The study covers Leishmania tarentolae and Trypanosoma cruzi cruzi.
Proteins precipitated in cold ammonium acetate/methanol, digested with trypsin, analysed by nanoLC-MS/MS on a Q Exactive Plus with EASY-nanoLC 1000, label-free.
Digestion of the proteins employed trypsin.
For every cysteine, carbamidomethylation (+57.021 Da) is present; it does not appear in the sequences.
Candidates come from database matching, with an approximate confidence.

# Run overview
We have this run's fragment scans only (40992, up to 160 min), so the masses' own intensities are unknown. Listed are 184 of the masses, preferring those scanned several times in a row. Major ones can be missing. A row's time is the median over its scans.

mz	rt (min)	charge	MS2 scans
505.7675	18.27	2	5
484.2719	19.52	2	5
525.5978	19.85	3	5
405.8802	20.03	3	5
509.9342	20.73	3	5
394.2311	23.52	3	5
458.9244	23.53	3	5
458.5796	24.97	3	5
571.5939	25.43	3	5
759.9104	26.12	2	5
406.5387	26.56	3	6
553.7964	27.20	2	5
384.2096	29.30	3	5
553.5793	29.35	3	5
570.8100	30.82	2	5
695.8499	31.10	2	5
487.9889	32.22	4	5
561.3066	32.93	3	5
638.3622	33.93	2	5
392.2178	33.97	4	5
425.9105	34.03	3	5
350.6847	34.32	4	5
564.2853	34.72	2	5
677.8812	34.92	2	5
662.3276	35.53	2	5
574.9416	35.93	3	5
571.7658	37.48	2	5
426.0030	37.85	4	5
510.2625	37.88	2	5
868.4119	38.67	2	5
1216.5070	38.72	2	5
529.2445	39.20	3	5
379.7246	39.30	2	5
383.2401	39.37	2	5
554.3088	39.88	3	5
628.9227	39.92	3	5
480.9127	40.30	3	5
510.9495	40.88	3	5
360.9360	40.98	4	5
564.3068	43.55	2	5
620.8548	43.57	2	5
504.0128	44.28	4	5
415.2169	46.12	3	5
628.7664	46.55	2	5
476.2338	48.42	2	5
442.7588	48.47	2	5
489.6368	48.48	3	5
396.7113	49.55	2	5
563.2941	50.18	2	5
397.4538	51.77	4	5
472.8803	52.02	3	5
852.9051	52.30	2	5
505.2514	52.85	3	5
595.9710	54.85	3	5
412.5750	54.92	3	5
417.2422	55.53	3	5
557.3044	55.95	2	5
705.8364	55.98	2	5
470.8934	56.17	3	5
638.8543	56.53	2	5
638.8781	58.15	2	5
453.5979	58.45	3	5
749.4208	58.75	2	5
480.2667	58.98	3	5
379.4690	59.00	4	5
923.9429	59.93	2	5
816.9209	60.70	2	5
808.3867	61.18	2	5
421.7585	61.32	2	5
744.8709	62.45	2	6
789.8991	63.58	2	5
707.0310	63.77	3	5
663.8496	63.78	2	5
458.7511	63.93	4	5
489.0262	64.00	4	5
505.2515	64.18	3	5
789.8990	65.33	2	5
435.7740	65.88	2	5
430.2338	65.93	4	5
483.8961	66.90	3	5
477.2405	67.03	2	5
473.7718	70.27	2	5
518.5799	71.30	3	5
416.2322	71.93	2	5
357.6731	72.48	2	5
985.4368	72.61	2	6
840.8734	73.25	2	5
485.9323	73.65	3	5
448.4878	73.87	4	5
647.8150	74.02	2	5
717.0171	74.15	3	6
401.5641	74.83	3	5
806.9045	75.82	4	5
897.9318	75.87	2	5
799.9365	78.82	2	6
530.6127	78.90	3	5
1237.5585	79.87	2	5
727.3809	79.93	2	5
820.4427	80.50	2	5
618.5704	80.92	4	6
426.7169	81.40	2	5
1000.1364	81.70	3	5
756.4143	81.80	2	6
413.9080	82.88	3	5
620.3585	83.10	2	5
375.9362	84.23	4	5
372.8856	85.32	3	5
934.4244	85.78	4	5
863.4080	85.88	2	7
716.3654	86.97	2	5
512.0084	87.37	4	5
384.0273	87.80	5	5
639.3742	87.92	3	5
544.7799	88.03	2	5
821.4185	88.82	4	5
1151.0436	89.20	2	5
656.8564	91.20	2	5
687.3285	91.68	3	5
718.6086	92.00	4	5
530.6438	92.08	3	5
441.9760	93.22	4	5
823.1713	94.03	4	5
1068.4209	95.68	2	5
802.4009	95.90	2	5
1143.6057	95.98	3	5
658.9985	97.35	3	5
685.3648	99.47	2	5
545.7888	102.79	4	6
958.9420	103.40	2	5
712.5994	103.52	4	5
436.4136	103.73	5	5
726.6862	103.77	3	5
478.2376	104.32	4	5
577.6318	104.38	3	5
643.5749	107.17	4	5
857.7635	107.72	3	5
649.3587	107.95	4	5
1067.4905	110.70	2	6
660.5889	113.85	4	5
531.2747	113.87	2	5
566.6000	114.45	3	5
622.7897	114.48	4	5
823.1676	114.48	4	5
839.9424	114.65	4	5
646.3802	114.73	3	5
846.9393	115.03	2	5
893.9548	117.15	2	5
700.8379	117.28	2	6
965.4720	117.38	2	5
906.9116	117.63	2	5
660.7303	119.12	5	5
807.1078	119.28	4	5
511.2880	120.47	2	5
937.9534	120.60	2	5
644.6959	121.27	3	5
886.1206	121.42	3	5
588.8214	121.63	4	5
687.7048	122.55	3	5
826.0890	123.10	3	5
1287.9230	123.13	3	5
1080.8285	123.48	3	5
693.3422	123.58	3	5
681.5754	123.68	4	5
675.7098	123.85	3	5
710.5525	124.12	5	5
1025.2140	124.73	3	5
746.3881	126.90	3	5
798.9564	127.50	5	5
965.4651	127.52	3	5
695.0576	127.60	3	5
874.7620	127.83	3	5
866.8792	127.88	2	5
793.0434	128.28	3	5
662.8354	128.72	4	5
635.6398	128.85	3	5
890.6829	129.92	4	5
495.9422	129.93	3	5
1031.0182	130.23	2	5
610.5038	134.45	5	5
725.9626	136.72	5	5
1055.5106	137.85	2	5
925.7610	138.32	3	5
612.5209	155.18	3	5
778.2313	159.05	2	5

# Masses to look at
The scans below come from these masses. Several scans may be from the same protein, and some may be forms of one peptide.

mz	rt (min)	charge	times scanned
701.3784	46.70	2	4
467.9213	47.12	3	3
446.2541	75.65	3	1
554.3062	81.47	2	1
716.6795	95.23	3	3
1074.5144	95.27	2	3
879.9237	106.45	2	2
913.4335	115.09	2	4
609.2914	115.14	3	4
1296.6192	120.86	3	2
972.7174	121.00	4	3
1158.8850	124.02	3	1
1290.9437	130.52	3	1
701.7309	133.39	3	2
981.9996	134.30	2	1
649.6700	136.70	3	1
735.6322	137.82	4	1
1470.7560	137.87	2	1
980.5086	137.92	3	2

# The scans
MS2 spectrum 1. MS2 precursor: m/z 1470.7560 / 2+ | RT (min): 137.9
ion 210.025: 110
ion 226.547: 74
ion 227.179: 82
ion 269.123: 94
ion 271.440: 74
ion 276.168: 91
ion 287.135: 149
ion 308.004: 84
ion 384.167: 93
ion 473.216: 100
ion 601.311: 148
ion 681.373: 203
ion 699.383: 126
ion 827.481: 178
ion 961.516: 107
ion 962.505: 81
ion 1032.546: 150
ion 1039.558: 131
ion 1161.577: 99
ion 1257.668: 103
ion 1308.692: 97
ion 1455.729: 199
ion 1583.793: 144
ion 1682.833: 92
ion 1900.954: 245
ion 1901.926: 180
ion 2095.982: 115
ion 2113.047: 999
Interpreted peaks: 227.18 is b2 | 276.17 is y2 | 287.14 is int. ASQ | 681.37 is b7-H2O | 699.38 is b7 | 827.48 is b8 | 961.52 is y8 | 1032.55 is y9 | 1039.56 is b10 | 1161.58 is y10 | 1257.67 is b12 | 1455.73 is y12 | 1583.79 is y13 | 1682.83 is y14 | 1900.95 is y16 | 2095.98 is y18-NH3 | 2113.05 is y18
Candidate: LLWGGTAKPDAFVQFFEASQQQTLTR isolated at M+1
Conf.: probable
From: Uncharacterized protein (LtaPh_2209500, A0A640KGX4)

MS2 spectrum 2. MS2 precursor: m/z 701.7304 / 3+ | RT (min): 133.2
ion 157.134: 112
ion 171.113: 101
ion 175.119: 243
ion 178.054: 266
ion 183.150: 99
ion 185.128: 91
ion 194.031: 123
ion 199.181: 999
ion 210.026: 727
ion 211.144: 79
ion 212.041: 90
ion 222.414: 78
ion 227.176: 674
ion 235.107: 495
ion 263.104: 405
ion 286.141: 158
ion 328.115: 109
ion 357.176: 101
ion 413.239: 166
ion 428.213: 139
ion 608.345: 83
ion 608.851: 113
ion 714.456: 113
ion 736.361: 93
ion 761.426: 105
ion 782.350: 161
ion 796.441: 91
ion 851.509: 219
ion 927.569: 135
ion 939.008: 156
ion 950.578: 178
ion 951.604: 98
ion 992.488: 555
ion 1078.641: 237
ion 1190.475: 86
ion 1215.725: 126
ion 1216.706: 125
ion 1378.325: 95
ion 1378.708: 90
Interpreted peaks: 175.12 is y1 | 199.18 is a2 | 227.18 is b2 | 286.14 is int. ADV | 357.18 is int. ADVA | 413.24 is b4 | 608.35 is y10++ | 608.85 is y10++ M+1 | 714.46 is y6 | 796.44 is y14++ | 851.51 is y7 | 939.01 is y17++ | 950.58 is y8 | 1078.64 is y9
Candidate: LLADVAAAYHQVHAILLER
Conf.: confident
From: Uncharacterized protein (LtaPh_2209500, A0A640KGX4)

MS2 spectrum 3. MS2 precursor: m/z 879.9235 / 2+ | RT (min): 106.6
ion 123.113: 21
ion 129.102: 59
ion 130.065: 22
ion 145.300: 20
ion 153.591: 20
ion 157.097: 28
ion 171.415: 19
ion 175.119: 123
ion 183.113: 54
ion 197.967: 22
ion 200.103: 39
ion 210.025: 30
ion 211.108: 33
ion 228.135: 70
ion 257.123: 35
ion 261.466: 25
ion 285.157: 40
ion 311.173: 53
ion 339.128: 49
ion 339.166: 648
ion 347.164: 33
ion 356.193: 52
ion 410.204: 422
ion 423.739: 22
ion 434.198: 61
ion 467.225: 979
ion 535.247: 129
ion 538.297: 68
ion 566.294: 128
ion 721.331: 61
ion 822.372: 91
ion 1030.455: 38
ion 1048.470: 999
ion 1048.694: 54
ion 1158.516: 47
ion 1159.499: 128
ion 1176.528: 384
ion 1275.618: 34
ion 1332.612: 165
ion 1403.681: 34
Interpreted peaks: 129.10 is int. GV-CO | 157.10 is int. GV | 175.12 is y1 | 200.10 is int. QA | 211.11 is b2-NH3 | 228.14 is b2 | 257.12 is int. QAG | 285.16 is int. GVQ | 339.17 is b3-NH3 | 347.16 is y3 | 356.19 is b3 | 410.20 is b4-NH3 | 434.20 is y4 | 467.23 is b5-NH3 | 535.25 is y5 | 566.29 is b6-NH3 | 721.33 is y6 | 822.37 is y7 | 1030.46 is y9-H2O | 1048.47 is y9 | 1158.52 is y10-H2O | 1159.50 is y10-NH3 | 1176.53 is y10 | 1275.62 is y11 | 1332.61 is y12
Candidate: QVQAGVQPETWTSGDR
Conf.: confident
From: Uncharacterized protein (LtaPh_2209500, A0A640KGX4)

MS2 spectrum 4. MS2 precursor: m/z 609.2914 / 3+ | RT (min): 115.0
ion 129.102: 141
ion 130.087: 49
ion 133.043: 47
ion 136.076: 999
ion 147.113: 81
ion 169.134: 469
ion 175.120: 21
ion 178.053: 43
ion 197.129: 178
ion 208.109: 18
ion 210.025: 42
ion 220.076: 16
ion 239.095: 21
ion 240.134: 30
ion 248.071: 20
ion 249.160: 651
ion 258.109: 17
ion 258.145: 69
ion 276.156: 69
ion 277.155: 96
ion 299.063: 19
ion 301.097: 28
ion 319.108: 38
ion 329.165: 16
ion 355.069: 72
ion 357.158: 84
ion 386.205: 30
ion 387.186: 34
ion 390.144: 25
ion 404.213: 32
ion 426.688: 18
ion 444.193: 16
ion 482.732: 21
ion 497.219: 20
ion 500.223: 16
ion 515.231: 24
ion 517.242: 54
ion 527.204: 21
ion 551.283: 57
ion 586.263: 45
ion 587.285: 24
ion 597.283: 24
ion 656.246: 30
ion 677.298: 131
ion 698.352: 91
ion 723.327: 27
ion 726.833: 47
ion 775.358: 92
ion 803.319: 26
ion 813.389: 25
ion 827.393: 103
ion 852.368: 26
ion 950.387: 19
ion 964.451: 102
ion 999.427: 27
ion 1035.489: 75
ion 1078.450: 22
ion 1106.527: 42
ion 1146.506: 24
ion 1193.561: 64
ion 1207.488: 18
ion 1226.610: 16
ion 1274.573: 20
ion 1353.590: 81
Interpreted peaks: 129.10 is y1-H2O | 130.09 is y1-NH3 | 133.04 is imm C(cam) | 136.08 is imm Y | 147.11 is y1 | 169.13 is int. PV-CO | 197.13 is int. PV | 220.08 is int. CS-CO | 248.07 is int. CS | 249.16 is a2 | 258.11 is int. QE | 258.15 is y2-H2O | 276.16 is y2 | 277.16 is b2 | 301.10 is int. CSA-H2O | 319.11 is int. CSA | 357.16 is int. PVC | 386.21 is y3-H2O | 387.19 is y3-NH3 | 390.14 is int. CSAA | 404.21 is y3 | 444.19 is int. PVCS | 482.73 is y7++ | 515.23 is int. PVCSA | 517.24 is y13+++ | 551.28 is y4 | 586.26 is int. PVCSAA | 597.28 is y10++ | 677.30 is y11++ | 698.35 is y5 | 726.83 is y12++ | 775.36 is y13++ | 827.39 is y6 | 964.45 is y7 | 1035.49 is y8 | 1106.53 is y9 | 1193.56 is y10 | 1353.59 is y11
Candidate: YLPVCSAAHEFFQEK
Conf.: confident
From: Uncharacterized protein (LtaPh_2209500, A0A640KGX4)

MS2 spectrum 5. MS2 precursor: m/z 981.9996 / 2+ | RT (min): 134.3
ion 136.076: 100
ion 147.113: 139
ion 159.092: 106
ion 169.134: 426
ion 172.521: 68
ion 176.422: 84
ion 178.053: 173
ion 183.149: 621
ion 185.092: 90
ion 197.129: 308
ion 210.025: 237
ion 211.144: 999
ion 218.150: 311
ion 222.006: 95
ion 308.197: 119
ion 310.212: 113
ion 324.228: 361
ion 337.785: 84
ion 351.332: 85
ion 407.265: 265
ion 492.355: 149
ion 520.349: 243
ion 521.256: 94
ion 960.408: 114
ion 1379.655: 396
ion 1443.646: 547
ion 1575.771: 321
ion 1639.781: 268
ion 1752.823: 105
Interpreted peaks: 136.08 is imm Y | 147.11 is y1 | 159.09 is imm W | 169.13 is int. PV-CO | 183.15 is a2 | 185.09 is int. PS | 197.13 is int. PV | 211.14 is b2 | 218.15 is y2 | 308.20 is int. PLP | 310.21 is int. LPV | 324.23 is b3 | 407.27 is int. PLPV | 492.36 is a5 | 520.35 is b5 | 521.26 is y5 | 1379.66 is y12-CH4SO | 1443.65 is y12 | 1575.77 is y14-CH4SO | 1639.78 is y14
Candidate: IPLPVPSIWM[Oxidation]YESTDAK
Conf.: probable
From: Uncharacterized protein (LtaPh_2209500, A0A640KGX4)

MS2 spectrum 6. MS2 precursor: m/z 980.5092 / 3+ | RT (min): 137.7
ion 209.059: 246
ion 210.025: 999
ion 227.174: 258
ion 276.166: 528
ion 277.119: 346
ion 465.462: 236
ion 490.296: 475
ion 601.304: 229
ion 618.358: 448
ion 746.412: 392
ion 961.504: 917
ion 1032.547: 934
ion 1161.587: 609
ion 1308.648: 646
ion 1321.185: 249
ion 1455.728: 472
Interpreted peaks: 227.17 is b2 | 276.17 is y2 | 277.12 is int. FE | 490.30 is y4 | 618.36 is y5 | 746.41 is y6 | 961.50 is y8 | 1032.55 is y9 | 1161.59 is y10 | 1308.65 is y11 | 1455.73 is y12
Candidate: LLWGGTAKPDAFVQFFEASQQQTLTR
Conf.: probable
From: Uncharacterized protein (LtaPh_2209500, A0A640KGX4)

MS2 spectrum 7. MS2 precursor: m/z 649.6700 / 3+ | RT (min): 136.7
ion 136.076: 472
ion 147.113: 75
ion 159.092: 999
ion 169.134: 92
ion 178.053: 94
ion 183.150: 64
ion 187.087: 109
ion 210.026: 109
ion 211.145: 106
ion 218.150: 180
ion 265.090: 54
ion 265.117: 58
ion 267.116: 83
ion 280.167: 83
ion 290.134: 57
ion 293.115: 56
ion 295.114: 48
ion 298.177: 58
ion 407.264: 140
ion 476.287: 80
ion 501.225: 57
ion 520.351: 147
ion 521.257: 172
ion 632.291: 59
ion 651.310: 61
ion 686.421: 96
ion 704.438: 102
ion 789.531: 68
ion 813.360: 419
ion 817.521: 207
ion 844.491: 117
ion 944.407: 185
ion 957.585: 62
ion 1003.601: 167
Compared with scan 5, the neutral mass is about 16.00 Da lighter. Recurring here: scan 5's b2, b5, y1, y2 and y5.
Interpreted peaks: 136.08 is imm Y | 147.11 is y1 | 159.09 is imm W | 183.15 is a2 | 211.15 is b2 | 218.15 is y2 | 265.12 is int. YE-CO | 267.12 is int. MY-CO | 280.17 is int. PSI-H2O | 293.12 is int. YE | 295.11 is int. MY | 298.18 is int. PSI | 407.26 is int. PLPV | 520.35 is b5 | 521.26 is y5 | 632.29 is y6-H2O | 686.42 is b7-H2O | 704.44 is b7 | 789.53 is a8 | 813.36 is y7 | 817.52 is b8 | 944.41 is y8 | 1003.60 is b9
Candidate: IPLPVPSIWMYESTDAK
Conf.: confident
From: Uncharacterized protein (LtaPh_2209500, A0A640KGX4)

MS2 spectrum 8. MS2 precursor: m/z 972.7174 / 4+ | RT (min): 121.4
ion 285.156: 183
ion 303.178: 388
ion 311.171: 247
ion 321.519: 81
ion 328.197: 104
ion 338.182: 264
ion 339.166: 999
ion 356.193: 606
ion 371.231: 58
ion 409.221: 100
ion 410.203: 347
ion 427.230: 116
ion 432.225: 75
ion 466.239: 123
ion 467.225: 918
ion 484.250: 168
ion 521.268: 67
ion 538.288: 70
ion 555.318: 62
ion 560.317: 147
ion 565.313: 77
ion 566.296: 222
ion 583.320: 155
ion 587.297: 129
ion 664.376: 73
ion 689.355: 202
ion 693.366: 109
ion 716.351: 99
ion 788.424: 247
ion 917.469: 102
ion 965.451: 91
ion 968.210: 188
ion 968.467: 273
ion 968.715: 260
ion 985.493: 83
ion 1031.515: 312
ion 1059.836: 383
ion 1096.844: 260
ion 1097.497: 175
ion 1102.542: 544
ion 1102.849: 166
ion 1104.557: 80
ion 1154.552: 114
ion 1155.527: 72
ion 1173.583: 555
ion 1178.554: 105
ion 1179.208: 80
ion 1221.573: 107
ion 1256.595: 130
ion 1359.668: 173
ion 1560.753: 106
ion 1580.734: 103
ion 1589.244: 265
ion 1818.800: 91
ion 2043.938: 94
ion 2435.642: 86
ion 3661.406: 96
Interpreted peaks: 285.16 is int. GVQ | 303.18 is y2 | 328.20 is a3 | 338.18 is b3-H2O | 339.17 is b3-NH3 | 356.19 is b3 | 409.22 is b4-H2O | 410.20 is b4-NH3 | 427.23 is b4 | 432.23 is y3 | 466.24 is b5-H2O | 467.23 is b5-NH3 | 484.25 is b5 | 560.32 is y4 | 565.31 is b6-H2O | 566.30 is b6-NH3 | 583.32 is b6 | 587.30 is y10++ | 689.36 is y5 | 693.37 is b7-H2O | 788.42 is y6 | 917.47 is y7 | 968.21 is prec-H2O++++ | 968.47 is prec-NH3++++ | 968.72 is prec-NH3++++ M+1 | 1031.52 is y8 | 1059.84 is y28+++ | 1102.54 is y9 | 1154.55 is y31+++ | 1173.58 is y10 | 1256.60 is b24-NH3++ | 1359.67 is y11 | 1580.73 is y28-NH3++ | 1589.24 is y28++
Candidate: QVQAGVQPETWTSGDRVATSTEEAWAANEVEKEQR
Conf.: probable
From: Uncharacterized protein (LtaPh_2209500, A0A640KGX4)

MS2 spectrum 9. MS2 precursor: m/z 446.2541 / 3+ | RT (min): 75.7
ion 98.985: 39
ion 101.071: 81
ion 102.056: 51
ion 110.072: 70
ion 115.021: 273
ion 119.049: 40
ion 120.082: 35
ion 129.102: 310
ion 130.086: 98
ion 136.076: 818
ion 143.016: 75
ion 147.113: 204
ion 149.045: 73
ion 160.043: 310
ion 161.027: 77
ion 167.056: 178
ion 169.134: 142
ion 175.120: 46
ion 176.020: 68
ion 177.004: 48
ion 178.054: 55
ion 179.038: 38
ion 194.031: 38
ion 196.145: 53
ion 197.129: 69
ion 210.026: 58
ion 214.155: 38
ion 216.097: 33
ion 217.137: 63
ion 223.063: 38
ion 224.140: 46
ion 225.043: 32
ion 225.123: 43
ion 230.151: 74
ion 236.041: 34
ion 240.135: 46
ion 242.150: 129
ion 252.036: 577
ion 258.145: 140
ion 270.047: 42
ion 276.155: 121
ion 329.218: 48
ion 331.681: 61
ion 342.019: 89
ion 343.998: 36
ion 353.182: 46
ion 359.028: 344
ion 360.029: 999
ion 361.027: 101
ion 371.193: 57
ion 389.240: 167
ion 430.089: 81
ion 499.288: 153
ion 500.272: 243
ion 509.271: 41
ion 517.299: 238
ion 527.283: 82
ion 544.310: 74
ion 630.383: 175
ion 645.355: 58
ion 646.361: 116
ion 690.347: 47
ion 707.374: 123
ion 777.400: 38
Interpreted peaks: 101.07 is imm Q | 102.06 is imm E | 129.10 is y1-H2O | 130.09 is y1-NH3 | 136.08 is imm Y | 147.11 is y1 | 230.15 is b2 | 258.15 is y2-H2O | 276.16 is y2 | 329.22 is b3 | 353.18 is int. QLE-H2O | 371.19 is int. QLE | 389.24 is y3 | 499.29 is y4-H2O | 500.27 is y4-NH3 | 517.30 is y4 | 527.28 is b5-NH3 | 544.31 is b5 | 630.38 is y5 | 690.35 is b6-NH3 | 707.37 is b6
Candidate: TKVTNYLQLEK
Conf.: confident
From: Uncharacterized protein (LtaPh_2209500, A0A640KGX4)

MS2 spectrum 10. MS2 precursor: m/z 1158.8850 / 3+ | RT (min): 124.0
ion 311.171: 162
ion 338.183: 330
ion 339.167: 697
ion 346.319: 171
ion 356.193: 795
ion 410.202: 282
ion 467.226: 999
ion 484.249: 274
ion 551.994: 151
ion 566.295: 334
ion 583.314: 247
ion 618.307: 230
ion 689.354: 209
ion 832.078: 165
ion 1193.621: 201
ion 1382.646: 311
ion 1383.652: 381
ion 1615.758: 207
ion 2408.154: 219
Against scan 8, the neutral mass is about 413.21 Da lighter. Recurring here: that scan's b3, b5 and b6. Shifted by that mass, divided by the ion's charge: scan 8's y8 to 618.31 (y5 here), y28++ to 1382.65 (y25++ here).
Interpreted peaks: 338.18 is b3-H2O | 339.17 is b3-NH3 | 356.19 is b3 | 410.20 is b4-NH3 | 467.23 is b5-NH3 | 484.25 is b5 | 566.30 is b6-NH3 | 583.31 is b6 | 618.31 is y5 | 689.35 is y6 | 1382.65 is y25++ | 1615.76 is y30-NH3++
Candidate: QVQAGVQPETWTSGDRVATSTEEAWAANEVEK
Conf.: possible
From: Uncharacterized protein (LtaPh_2209500, A0A640KGX4), if the peptide is right

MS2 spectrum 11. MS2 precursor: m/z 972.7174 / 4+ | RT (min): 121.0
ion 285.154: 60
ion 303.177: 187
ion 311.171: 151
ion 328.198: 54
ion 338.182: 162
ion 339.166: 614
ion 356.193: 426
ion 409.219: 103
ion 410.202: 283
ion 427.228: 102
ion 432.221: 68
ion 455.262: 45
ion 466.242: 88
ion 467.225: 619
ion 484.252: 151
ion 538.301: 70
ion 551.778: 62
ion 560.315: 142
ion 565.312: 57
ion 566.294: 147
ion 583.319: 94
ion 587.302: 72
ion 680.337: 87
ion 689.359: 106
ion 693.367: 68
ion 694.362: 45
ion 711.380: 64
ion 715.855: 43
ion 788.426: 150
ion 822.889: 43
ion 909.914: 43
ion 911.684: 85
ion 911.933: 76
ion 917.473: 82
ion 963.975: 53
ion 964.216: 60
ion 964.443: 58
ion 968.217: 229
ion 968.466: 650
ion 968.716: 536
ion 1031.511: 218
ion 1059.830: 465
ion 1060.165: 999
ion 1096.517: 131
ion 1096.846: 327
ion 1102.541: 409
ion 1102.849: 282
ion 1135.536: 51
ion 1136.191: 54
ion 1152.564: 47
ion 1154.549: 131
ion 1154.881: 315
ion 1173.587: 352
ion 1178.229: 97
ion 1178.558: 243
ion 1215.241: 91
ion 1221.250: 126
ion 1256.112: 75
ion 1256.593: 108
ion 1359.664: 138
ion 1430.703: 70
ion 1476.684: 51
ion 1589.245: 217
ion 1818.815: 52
Same precursor as scan 8 and at about the same time. Shared peaks include scan 8's y8, y9, y10, y10++, y11, y28++, y28+++ and y31+++.
Interpreted peaks: 285.15 is int. GVQ | 303.18 is y2 | 328.20 is a3 | 338.18 is b3-H2O | 339.17 is b3-NH3 | 356.19 is b3 | 409.22 is b4-H2O | 410.20 is b4-NH3 | 427.23 is b4 | 432.22 is y3 | 466.24 is b5-H2O | 467.23 is b5-NH3 | 484.25 is b5 | 551.78 is y9++ | 560.32 is y4 | 565.31 is b6-H2O | 566.29 is b6-NH3 | 583.32 is b6 | 587.30 is y10++ | 680.34 is y11++ | 689.36 is y5 | 693.37 is b7-H2O | 711.38 is b7 | 715.86 is y12++ | 788.43 is y6 | 911.93 is b17-NH3++ | 917.47 is y7 | 968.22 is prec-H2O++++ | 968.47 is prec-NH3++++ | 968.72 is prec-NH3++++ M+1 | 1031.51 is y8 | 1059.83 is y28+++ | 1060.17 is y28+++ M+1 | 1102.54 is y9 | 1135.54 is y30+++ | 1152.56 is y20++ | 1154.55 is y31+++ | 1154.88 is y31+++ M+1 | 1173.59 is y10 | 1178.23 is y32+++ | 1178.56 is y32+++ M+1 | 1256.59 is b24-NH3++ | 1359.66 is y11 | 1430.70 is y12 | 1589.25 is y28++
Candidate: QVQAGVQPETWTSGDRVATSTEEAWAANEVEKEQR
Conf.: confident
From: Uncharacterized protein (LtaPh_2209500, A0A640KGX4)

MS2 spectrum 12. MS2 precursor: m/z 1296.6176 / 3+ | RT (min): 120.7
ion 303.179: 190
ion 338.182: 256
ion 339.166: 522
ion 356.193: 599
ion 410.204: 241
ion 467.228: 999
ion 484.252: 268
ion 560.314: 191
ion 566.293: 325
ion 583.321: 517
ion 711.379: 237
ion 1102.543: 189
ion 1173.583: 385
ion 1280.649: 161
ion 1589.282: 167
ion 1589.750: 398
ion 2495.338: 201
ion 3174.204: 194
The same neutral mass as scan 8, at another charge. The peaks in common include that scan's b3, b5, b6, y2, y4, y9 and y10.
Interpreted peaks: 303.18 is y2 | 338.18 is b3-H2O | 339.17 is b3-NH3 | 356.19 is b3 | 410.20 is b4-NH3 | 467.23 is b5-NH3 | 484.25 is b5 | 560.31 is y4 | 566.29 is b6-NH3 | 583.32 is b6 | 711.38 is b7 | 1102.54 is y9 | 1173.58 is y10
Candidate: QVQAGVQPETWTSGDRVATSTEEAWAANEVEKEQR
Conf.: possible
From: Uncharacterized protein (LtaPh_2209500, A0A640KGX4), if the peptide is right

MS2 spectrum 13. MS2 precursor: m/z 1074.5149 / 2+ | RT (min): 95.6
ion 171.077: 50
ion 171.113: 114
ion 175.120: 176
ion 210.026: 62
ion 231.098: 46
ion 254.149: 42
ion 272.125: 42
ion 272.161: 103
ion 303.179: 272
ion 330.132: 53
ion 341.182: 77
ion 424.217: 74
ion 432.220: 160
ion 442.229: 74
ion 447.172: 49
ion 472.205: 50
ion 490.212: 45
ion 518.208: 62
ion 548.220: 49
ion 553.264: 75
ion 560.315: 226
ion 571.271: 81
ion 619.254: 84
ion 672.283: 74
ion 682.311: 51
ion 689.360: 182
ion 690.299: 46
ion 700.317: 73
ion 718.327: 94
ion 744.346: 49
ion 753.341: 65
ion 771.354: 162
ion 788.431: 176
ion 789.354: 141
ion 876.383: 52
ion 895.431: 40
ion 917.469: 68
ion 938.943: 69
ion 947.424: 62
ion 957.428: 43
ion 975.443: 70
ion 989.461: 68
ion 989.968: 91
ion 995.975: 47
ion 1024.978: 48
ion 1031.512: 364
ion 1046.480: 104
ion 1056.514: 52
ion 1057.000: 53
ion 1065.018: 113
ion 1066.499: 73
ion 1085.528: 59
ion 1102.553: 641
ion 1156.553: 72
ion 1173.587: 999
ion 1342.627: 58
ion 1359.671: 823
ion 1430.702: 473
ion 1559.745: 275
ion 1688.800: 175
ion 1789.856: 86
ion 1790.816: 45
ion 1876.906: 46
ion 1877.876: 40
Against scan 8, the neutral mass is about 1739.83 Da lighter. The peaks in common include that scan's y4, y5, y6, y7, y8, y9, y10 and y11.
Interpreted peaks: 171.11 is b2 | 175.12 is y1 | 231.10 is int. TE | 254.15 is b3-H2O | 272.16 is b3 | 303.18 is y2 | 330.13 is int. EEA | 341.18 is b4-H2O | 432.22 is y3 | 442.23 is b5-H2O | 447.17 is int. STEE | 472.21 is int. NEVE | 560.32 is y4 | 571.27 is b6-H2O | 689.36 is y5 | 700.32 is b7-H2O | 718.33 is b7 | 771.35 is b8-H2O | 788.43 is y6 | 895.43 is y15++ | 917.47 is y7 | 938.94 is y16++ | 957.43 is b9-H2O | 975.44 is b9 | 989.46 is y17++ | 989.97 is y17++ M+1 | 1024.98 is y18++ | 1031.51 is y8 | 1046.48 is b10 | 1085.53 is y9-NH3 | 1102.55 is y9 | 1156.55 is y10-NH3 | 1173.59 is y10 | 1359.67 is y11 | 1430.70 is y12 | 1559.75 is y13 | 1688.80 is y14
Candidate: VATSTEEAWAANEVEKEQR
Conf.: confident
From: Uncharacterized protein (LtaPh_2209500, A0A640KGX4)

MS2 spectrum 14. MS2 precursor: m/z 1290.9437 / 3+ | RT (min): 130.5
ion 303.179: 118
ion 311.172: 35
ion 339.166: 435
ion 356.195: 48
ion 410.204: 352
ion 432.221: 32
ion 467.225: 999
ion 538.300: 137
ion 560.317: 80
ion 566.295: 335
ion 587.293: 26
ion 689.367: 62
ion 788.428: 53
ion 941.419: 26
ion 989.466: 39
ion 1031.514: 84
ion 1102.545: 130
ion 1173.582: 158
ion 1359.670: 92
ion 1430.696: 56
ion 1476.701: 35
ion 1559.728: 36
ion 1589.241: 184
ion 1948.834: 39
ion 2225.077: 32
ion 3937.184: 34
Relative to scan 8, the neutral mass is about 17.03 Da lighter. Recurring here: that scan's y5, y6, y8, y9, y10, y10++, y11 and y28++. Moved by the same mass: that scan's b3 to 339.17, b4 to 410.20, b5 to 467.23, b6 to 566.30.
Interpreted peaks: 303.18 is y2 | 311.17 is a3 | 339.17 is b3 | 356.20 is int. VQAG | 410.20 is b4 | 432.22 is y3 | 467.23 is b5 | 538.30 is a6 | 560.32 is y4 | 566.30 is b6 | 587.29 is y10++ | 689.37 is y5 | 788.43 is y6 | 989.47 is y17++ | 1031.51 is y8 | 1102.55 is y9 | 1173.58 is y10 | 1359.67 is y11 | 1430.70 is y12 | 1589.24 is y28++
Candidate: [Gln->pyro-Glu]-QVQAGVQPETWTSGDRVATSTEEAWAANEVEKEQR
Conf.: confident
From: Uncharacterized protein (LtaPh_2209500, A0A640KGX4)

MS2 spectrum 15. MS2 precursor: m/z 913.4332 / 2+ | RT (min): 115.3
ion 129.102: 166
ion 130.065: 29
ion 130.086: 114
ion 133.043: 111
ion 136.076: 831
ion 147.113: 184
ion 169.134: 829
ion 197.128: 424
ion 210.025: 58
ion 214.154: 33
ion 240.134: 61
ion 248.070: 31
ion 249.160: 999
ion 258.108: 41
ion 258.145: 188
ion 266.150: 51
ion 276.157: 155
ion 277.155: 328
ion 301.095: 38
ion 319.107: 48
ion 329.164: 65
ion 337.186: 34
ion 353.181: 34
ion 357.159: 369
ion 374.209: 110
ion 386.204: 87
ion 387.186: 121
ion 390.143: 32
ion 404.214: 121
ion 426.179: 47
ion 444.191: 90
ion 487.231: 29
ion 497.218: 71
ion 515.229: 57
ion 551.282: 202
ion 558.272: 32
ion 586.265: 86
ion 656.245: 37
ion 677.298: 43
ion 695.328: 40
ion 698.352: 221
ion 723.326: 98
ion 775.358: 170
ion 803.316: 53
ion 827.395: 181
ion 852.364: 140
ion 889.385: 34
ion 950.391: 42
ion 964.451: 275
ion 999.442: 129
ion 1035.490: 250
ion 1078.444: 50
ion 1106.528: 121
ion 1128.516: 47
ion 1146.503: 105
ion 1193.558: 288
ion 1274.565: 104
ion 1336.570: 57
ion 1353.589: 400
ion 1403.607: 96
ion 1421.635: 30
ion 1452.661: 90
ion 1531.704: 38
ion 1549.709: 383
Same neutral mass as scan 4, in a different charge state and at about the same time. Shared peaks include that scan's y6, y7, y8, y9, y10, y11, y11++ and y13++.
Interpreted peaks: 129.10 is y1-H2O | 130.09 is y1-NH3 | 133.04 is imm C(cam) | 136.08 is imm Y | 147.11 is y1 | 169.13 is int. PV-CO | 197.13 is int. PV | 248.07 is int. CS | 249.16 is a2 | 258.11 is int. QE | 258.15 is y2-H2O | 276.16 is y2 | 277.16 is b2 | 301.10 is int. CSA-H2O | 319.11 is int. CSA | 357.16 is int. PVC | 374.21 is b3 | 386.20 is y3-H2O | 387.19 is y3-NH3 | 390.14 is int. CSAA | 404.21 is y3 | 444.19 is int. PVCS | 515.23 is int. PVCSA | 551.28 is y4 | 586.27 is int. PVCSAA | 677.30 is y11++ | 698.35 is y5 | 775.36 is y13++ | 827.40 is y6 | 964.45 is y7 | 1035.49 is y8 | 1106.53 is y9 | 1128.52 is b10 | 1193.56 is y10 | 1336.57 is y11-NH3 | 1353.59 is y11 | 1452.66 is y12 | 1531.70 is y13-H2O | 1549.71 is y13
Candidate: YLPVCSAAHEFFQEK
Conf.: confident
From: Uncharacterized protein (LtaPh_2209500, A0A640KGX4)

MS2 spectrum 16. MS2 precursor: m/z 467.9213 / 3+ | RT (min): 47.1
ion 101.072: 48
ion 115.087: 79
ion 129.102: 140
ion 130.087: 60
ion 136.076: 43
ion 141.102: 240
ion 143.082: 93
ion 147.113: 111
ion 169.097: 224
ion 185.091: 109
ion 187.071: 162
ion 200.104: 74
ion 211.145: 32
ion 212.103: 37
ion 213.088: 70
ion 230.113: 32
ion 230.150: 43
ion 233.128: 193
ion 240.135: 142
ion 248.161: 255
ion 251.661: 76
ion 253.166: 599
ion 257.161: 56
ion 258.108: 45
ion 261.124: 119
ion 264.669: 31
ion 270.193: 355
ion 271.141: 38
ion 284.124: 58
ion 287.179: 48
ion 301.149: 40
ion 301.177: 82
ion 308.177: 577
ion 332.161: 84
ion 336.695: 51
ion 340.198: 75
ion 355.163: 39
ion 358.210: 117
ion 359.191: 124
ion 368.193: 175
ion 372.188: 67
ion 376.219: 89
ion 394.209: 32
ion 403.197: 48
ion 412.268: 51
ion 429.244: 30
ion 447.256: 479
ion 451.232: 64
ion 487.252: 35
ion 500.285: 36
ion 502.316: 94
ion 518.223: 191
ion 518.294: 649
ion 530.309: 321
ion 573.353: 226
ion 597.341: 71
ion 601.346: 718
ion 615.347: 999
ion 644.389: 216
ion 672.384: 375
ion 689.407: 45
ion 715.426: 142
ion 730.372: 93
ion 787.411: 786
Interpreted peaks: 101.07 is imm Q | 115.09 is int. AA-CO | 129.10 is y1-H2O | 130.09 is y1-NH3 | 136.08 is imm Y | 141.10 is int. PA-CO | 143.08 is int. AA | 147.11 is y1 | 169.10 is int. PA | 185.09 is int. DP-CO | 187.07 is int. AD | 200.10 is int. AQ | 212.10 is int. QT-H2O | 213.09 is int. DP | 230.11 is int. QT | 230.15 is y2-H2O | 233.13 is int. PY-CO | 240.14 is int. PAA | 248.16 is y2 | 253.17 is b2-NH3 | 258.11 is int. AAD | 261.12 is int. PY | 270.19 is b2 | 271.14 is int. AAQ | 284.12 is int. ADP | 301.15 is int. AQT | 301.18 is b5++ | 308.18 is y6++ | 332.16 is int. PYA | 336.70 is b6++ | 355.16 is int. AADP | 358.21 is y3-H2O | 359.19 is y3-NH3 | 368.19 is int. PAAQ | 372.19 is int. AAQT | 376.22 is y3 | 394.21 is b7++ | 403.20 is int. PYAA | 429.24 is y4-H2O | 447.26 is y4 | 500.29 is y5-H2O | 502.32 is a4 | 518.22 is int. PYAAD | 518.29 is y5 | 530.31 is b4 | 573.35 is a5 | 597.34 is y6-H2O | 601.35 is b5 | 615.35 is y6 | 644.39 is a6 | 672.38 is b6 | 730.37 is y7 | 787.41 is b7
Candidate: LRPYAADPAAQTK
Conf.: confident
From: Uncharacterized protein (LtaPh_2209500, A0A640KGX4)

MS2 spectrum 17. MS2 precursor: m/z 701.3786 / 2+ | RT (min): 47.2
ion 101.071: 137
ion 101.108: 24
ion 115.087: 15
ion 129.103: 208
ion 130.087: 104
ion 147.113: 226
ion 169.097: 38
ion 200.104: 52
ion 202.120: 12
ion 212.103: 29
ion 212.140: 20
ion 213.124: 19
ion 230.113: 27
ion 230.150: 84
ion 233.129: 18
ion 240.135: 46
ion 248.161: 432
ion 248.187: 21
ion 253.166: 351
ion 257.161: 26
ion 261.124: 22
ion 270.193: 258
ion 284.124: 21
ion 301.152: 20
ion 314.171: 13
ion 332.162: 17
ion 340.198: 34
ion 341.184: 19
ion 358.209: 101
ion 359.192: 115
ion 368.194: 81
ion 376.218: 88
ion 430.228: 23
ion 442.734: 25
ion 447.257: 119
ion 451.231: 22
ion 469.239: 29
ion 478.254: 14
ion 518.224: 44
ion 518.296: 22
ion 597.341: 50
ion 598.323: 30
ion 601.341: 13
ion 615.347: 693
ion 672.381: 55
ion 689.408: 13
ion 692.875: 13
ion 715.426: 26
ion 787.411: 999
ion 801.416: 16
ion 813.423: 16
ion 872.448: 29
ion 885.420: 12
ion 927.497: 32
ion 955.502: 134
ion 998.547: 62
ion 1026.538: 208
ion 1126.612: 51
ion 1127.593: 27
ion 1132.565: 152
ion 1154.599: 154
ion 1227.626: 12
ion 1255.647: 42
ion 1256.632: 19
Same neutral mass as scan 16, in a different charge state and at about the same time. The peaks in common include scan 16's b6, b7, y1, y2, y3, y4, y5 and y6.
Interpreted peaks: 101.07 is imm Q | 101.11 is imm K | 129.10 is y1-H2O | 130.09 is y1-NH3 | 147.11 is y1 | 169.10 is int. PA | 200.10 is int. AQ | 202.12 is int. QT-CO | 212.10 is int. QT-H2O | 230.11 is int. QT | 230.15 is y2-H2O | 233.13 is int. PY-CO | 240.14 is int. PAA | 248.16 is y2 | 253.17 is b2-NH3 | 261.12 is int. PY | 270.19 is b2 | 284.12 is int. ADP | 301.15 is int. AQT | 332.16 is int. PYA | 358.21 is y3-H2O | 359.19 is y3-NH3 | 368.19 is int. PAAQ | 376.22 is y3 | 430.23 is y4-NH3 | 442.73 is b8++ | 447.26 is y4 | 469.24 is int. PAAQT | 478.25 is b9++ | 518.22 is int. PYAAD | 518.30 is y5 | 597.34 is y6-H2O | 598.32 is y6-NH3 | 601.34 is b5 | 615.35 is y6 | 672.38 is b6 | 787.41 is b7 | 801.42 is y8 | 872.45 is y9 | 955.50 is b9 | 998.55 is a10 | 1026.54 is b10 | 1132.57 is y11 | 1154.60 is b11 | 1255.65 is b12
Candidate: LRPYAADPAAQTK
Conf.: confident
From: Uncharacterized protein (LtaPh_2209500, A0A640KGX4)

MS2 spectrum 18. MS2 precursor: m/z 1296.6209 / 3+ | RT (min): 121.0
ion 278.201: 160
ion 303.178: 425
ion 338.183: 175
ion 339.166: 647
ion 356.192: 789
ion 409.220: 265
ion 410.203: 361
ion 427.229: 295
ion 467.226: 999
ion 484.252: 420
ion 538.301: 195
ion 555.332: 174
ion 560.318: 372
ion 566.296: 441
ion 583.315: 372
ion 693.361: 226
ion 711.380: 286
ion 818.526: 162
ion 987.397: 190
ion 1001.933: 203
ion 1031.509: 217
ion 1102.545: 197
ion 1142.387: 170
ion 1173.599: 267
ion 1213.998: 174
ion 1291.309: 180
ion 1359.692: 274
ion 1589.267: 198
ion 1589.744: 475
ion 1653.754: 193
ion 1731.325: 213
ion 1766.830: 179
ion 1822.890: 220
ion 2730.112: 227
The same neutral mass as scan 8, in a different charge state and at about the same time. Shared peaks include scan 8's b6, y2, y4, y8, y9, y10, y11 and y28++.
Interpreted peaks: 303.18 is y2 | 338.18 is b3-H2O | 339.17 is b3-NH3 | 356.19 is b3 | 409.22 is b4-H2O | 410.20 is b4-NH3 | 427.23 is b4 | 467.23 is b5-NH3 | 484.25 is b5 | 560.32 is y4 | 566.30 is b6-NH3 | 583.32 is b6 | 693.36 is b7-H2O | 711.38 is b7 | 1031.51 is y8 | 1102.55 is y9 | 1173.60 is y10 | 1359.69 is y11 | 1589.27 is y28++ | 1731.33 is y31++ | 1766.83 is y32++ | 1822.89 is b17-NH3
Candidate: QVQAGVQPETWTSGDRVATSTEEAWAANEVEKEQR
Conf.: probable
From: Uncharacterized protein (LtaPh_2209500, A0A640KGX4)

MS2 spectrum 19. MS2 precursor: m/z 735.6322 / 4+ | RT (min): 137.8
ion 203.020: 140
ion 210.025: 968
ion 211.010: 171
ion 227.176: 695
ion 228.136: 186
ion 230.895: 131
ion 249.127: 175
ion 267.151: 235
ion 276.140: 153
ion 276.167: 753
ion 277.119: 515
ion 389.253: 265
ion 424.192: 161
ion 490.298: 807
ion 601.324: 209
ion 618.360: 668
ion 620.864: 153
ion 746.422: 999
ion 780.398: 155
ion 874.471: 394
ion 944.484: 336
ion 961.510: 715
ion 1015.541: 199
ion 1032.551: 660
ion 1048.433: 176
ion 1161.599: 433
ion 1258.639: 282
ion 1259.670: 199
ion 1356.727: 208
The same neutral mass as scan 6, at another charge and at about the same time. Shared peaks include scan 6's b2, y2, y4, y5, y6, y8, y9 and y10.
Interpreted peaks: 227.18 is b2 | 228.14 is int. VQ | 276.17 is y2 | 277.12 is int. FE | 389.25 is y3 | 490.30 is y4 | 601.32 is y5-NH3 | 618.36 is y5 | 746.42 is y6 | 874.47 is y7 | 944.48 is y8-NH3 | 961.51 is y8 | 1032.55 is y9 | 1161.60 is y10 | 1356.73 is b13
Candidate: LLWGGTAKPDAFVQFFEASQQQTLTR
Conf.: probable
From: Uncharacterized protein (LtaPh_2209500, A0A640KGX4)

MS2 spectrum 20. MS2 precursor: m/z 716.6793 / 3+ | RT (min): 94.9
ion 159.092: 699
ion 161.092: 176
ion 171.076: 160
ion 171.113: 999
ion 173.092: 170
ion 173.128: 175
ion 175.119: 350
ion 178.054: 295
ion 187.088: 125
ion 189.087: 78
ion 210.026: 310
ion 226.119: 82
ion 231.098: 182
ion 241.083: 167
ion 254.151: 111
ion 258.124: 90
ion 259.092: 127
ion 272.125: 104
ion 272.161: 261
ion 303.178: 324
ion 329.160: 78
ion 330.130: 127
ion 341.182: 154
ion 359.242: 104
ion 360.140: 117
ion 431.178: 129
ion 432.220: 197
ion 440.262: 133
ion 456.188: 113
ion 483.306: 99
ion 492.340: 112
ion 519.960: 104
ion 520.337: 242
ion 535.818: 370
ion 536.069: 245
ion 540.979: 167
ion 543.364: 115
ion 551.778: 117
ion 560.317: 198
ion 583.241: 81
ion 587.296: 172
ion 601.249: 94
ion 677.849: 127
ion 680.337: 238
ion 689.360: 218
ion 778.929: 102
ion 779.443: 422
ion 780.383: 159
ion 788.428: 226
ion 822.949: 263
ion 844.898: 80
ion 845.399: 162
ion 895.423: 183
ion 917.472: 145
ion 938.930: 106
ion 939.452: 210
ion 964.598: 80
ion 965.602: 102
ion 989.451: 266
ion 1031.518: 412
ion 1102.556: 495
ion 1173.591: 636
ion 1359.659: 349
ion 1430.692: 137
The same neutral mass as scan 13, at another charge. The peaks in common include scan 13's y8, y9, y10, y11, y12, y15++, y16++ and y17++.
Interpreted peaks: 159.09 is imm W | 161.09 is int. TS-CO | 171.08 is int. TS-H2O | 171.11 is b2 | 173.09 is int. AT | 175.12 is y1 | 189.09 is int. TS | 231.10 is int. TE | 241.08 is int. EE-H2O | 254.15 is b3-H2O | 258.12 is int. AW | 259.09 is int. EE | 272.16 is b3 | 303.18 is y2 | 329.16 is int. AWA | 330.13 is int. EEA | 341.18 is b4-H2O | 360.14 is int. TEE | 431.18 is int. TEEA | 432.22 is y3 | 551.78 is y9++ | 560.32 is y4 | 587.30 is y10++ | 680.34 is y11++ | 689.36 is y5 | 780.38 is y13++ | 788.43 is y6 | 844.90 is y14++ | 845.40 is y14++ M+1 | 895.42 is y15++ | 917.47 is y7 | 938.93 is y16++ | 989.45 is y17++ | 1031.52 is y8 | 1102.56 is y9 | 1173.59 is y10 | 1359.66 is y11 | 1430.69 is y12
Candidate: VATSTEEAWAANEVEKEQR
Conf.: confident
From: Uncharacterized protein (LtaPh_2209500, A0A640KGX4)

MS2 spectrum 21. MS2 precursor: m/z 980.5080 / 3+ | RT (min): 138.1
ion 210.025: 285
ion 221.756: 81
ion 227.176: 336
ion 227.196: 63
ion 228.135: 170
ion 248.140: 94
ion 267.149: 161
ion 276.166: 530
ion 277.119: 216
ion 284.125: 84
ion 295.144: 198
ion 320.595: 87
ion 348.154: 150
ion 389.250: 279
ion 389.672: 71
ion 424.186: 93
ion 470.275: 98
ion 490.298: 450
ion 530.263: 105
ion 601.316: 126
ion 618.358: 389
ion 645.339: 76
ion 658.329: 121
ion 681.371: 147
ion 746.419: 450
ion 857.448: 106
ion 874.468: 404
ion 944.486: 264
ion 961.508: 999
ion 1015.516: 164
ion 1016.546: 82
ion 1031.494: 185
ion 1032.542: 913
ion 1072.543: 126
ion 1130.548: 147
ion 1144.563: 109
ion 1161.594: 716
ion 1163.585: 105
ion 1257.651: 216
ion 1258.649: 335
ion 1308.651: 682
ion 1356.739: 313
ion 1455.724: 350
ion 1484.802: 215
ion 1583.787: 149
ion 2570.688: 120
Same neutral mass as scan 19, in a different charge state and at about the same time. The peaks in common include scan 19's y3, y4, y5, y6, y7, y8, y9 and y10.
Interpreted peaks: 227.18 is b2 | 228.14 is int. VQ | 267.15 is int. FF-CO | 276.17 is y2 | 277.12 is int. FE | 284.13 is int. PDA | 295.14 is int. FF | 348.15 is int. FEA | 389.25 is y3 | 424.19 is int. FFE | 470.28 is b4 | 490.30 is y4 | 530.26 is int. PDAFV | 618.36 is y5 | 681.37 is b7-H2O | 746.42 is y6 | 857.45 is y7-NH3 | 874.47 is y7 | 944.49 is y8-NH3 | 961.51 is y8 | 1015.52 is y9-NH3 | 1032.54 is y9 | 1144.56 is y10-NH3 | 1161.59 is y10 | 1257.65 is b12 | 1258.65 is b12 M+1 | 1308.65 is y11 | 1356.74 is b13 | 1455.72 is y12 | 1484.80 is b14 | 1583.79 is y13
Candidate: LLWGGTAKPDAFVQFFEASQQQTLTR
Conf.: confident
From: Uncharacterized protein (LtaPh_2209500, A0A640KGX4)

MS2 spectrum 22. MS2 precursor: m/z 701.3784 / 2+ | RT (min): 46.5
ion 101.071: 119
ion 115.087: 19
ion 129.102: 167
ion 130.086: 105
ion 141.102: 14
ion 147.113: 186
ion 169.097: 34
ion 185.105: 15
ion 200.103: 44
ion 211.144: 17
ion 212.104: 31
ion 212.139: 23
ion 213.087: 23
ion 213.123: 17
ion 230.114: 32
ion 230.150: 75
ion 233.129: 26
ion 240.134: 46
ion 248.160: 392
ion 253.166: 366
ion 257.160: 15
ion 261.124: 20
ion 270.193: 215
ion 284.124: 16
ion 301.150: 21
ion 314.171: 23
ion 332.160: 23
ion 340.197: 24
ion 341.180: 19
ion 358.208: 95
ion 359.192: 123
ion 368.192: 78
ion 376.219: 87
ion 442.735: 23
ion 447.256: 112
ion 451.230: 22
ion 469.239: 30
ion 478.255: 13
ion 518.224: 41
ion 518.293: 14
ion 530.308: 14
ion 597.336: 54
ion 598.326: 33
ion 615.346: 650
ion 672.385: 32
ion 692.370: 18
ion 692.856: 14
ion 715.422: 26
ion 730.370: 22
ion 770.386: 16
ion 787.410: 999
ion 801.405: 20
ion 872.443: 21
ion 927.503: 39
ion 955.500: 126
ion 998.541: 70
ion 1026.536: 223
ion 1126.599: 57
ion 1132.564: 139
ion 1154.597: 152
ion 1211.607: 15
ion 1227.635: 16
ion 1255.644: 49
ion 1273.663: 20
The same neutral mass as scan 16, at another charge. The peaks in common include that scan's b7, y1, y2, y3, y4, y5, y6 and y7.
Interpreted peaks: 101.07 is imm Q | 129.10 is y1-H2O | 130.09 is y1-NH3 | 141.10 is int. PA-CO | 147.11 is y1 | 169.10 is int. PA | 200.10 is int. AQ | 212.10 is int. QT-H2O | 213.09 is int. DP | 230.11 is int. QT | 230.15 is y2-H2O | 233.13 is int. PY-CO | 240.13 is int. PAA | 248.16 is y2 | 253.17 is b2-NH3 | 261.12 is int. PY | 270.19 is b2 | 284.12 is int. ADP | 301.15 is int. AQT | 332.16 is int. PYA | 358.21 is y3-H2O | 359.19 is y3-NH3 | 368.19 is int. PAAQ | 376.22 is y3 | 442.74 is b8++ | 447.26 is y4 | 469.24 is int. PAAQT | 478.26 is b9++ | 518.22 is int. PYAAD | 518.29 is y5 | 530.31 is b4 | 597.34 is y6-H2O | 615.35 is y6 | 672.39 is b6 | 692.37 is prec-H2O++ | 730.37 is y7 | 770.39 is b7-NH3 | 787.41 is b7 | 801.41 is y8 | 872.44 is y9 | 927.50 is a9 | 955.50 is b9 | 998.54 is a10 | 1026.54 is b10 | 1126.60 is a11 | 1132.56 is y11 | 1154.60 is b11 | 1255.64 is b12
Candidate: LRPYAADPAAQTK
Conf.: confident
From: Uncharacterized protein (LtaPh_2209500, A0A640KGX4)

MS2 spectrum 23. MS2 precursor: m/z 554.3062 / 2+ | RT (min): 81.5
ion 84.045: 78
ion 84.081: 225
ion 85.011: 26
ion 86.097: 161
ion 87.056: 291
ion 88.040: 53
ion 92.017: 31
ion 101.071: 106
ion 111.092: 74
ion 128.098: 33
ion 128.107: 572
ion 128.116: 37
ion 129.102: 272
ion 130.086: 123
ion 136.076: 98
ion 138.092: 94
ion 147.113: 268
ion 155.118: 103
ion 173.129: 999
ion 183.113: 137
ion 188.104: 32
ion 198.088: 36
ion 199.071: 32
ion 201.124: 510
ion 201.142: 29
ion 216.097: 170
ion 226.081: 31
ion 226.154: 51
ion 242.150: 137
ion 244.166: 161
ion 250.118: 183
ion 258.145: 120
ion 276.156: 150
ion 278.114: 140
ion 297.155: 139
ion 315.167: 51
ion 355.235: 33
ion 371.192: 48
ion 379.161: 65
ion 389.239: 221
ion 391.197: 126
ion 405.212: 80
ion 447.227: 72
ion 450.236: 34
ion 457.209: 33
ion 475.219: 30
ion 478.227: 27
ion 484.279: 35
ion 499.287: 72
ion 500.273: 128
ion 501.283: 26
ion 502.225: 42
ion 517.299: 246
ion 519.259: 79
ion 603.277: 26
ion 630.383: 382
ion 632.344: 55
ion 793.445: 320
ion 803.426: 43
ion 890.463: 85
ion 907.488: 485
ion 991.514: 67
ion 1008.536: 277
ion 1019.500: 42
Compared with scan 9, the neutral mass is about 229.14 Da lighter. Recurring here: that scan's y1, y2, y3, y4 and y5. Shifted by that mass: scan 9's b5 to 315.17 (b3 here), b6 to 478.23 (b4 here).
Interpreted peaks: 84.05 is imm E-H2O | 84.08 is imm K-NH3 | 86.10 is imm L/I | 87.06 is imm N | 101.07 is imm Q | 129.10 is y1-H2O | 130.09 is y1-NH3 | 136.08 is imm Y | 147.11 is y1 | 173.13 is a2 | 183.11 is b2-H2O | 188.10 is int. TN-CO | 198.09 is int. TN-H2O | 201.12 is b2 | 216.10 is int. TN | 242.15 is int. LQ | 250.12 is int. NY-CO | 258.15 is y2-H2O | 276.16 is y2 | 278.11 is int. NY | 297.16 is b3-H2O | 315.17 is b3 | 355.24 is int. LQL | 371.19 is int. QLE | 379.16 is int. TNY | 389.24 is y3 | 391.20 is int. NYL | 405.21 is int. YLQ | 450.24 is a4 | 478.23 is b4 | 484.28 is int. LQLE | 499.29 is y4-H2O | 500.27 is y4-NH3 | 517.30 is y4 | 519.26 is int. NYLQ | 630.38 is y5 | 793.45 is y6 | 890.46 is y7-NH3 | 907.49 is y7 | 991.51 is y8-NH3 | 1008.54 is y8
Candidate: VTNYLQLEK
Conf.: confident
From: Uncharacterized protein (LtaPh_2209500, A0A640KGX4)

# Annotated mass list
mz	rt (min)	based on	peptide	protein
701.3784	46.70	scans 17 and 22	LRPYAADPAAQTK	Uncharacterized protein (A0A640KGX4)
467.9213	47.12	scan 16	LRPYAADPAAQTK	Uncharacterized protein (A0A640KGX4)
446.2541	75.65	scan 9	TKVTNYLQLEK	Uncharacterized protein (A0A640KGX4)
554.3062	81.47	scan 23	VTNYLQLEK	Uncharacterized protein (A0A640KGX4)
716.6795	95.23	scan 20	VATSTEEAWAANEVEKEQR	Uncharacterized protein (A0A640KGX4)
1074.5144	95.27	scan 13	VATSTEEAWAANEVEKEQR	Uncharacterized protein (A0A640KGX4)
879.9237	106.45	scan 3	QVQAGVQPETWTSGDR	Uncharacterized protein (A0A640KGX4)
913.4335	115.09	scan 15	YLPVCSAAHEFFQEK	Uncharacterized protein (A0A640KGX4)
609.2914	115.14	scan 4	YLPVCSAAHEFFQEK	Uncharacterized protein (A0A640KGX4)
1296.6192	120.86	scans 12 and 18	QVQAGVQPETWTSGDRVATSTEEAWAANEVEKEQR	Uncharacterized protein (A0A640KGX4)
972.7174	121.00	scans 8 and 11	QVQAGVQPETWTSGDRVATSTEEAWAANEVEKEQR	Uncharacterized protein (A0A640KGX4)
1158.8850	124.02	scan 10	QVQAGVQPETWTSGDRVATSTEEAWAANEVEK (uncertain)	Uncharacterized protein (A0A640KGX4), if the peptide is right
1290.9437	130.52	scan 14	[Gln->pyro-Glu]-QVQAGVQPETWTSGDRVATSTEEAWAANEVEKEQR	Uncharacterized protein (A0A640KGX4)
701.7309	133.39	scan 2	LLADVAAAYHQVHAILLER	Uncharacterized protein (A0A640KGX4)
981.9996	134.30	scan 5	IPLPVPSIWM[Oxidation]YESTDAK	Uncharacterized protein (A0A640KGX4)
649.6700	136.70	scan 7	IPLPVPSIWMYESTDAK	Uncharacterized protein (A0A640KGX4)
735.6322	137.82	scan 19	LLWGGTAKPDAFVQFFEASQQQTLTR	Uncharacterized protein (A0A640KGX4)
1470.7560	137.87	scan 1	LLWGGTAKPDAFVQFFEASQQQTLTR isolated at M+1	Uncharacterized protein (A0A640KGX4)
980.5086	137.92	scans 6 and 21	LLWGGTAKPDAFVQFFEASQQQTLTR	Uncharacterized protein (A0A640KGX4)

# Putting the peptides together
- Scans 1, 2, 3, 4, 5, 6, 7, 8, 9, 11, 13, 14, 15, 16, 17, 18, 19, 20, 21, 22 and 23: 10 peptides of Uncharacterized protein (LtaPh_2209500, A0A640KGX4). These scans cover residues 213-266, 273-319 and 323-357 of its 1214 residues. Scans 10 and 12 may belong here too.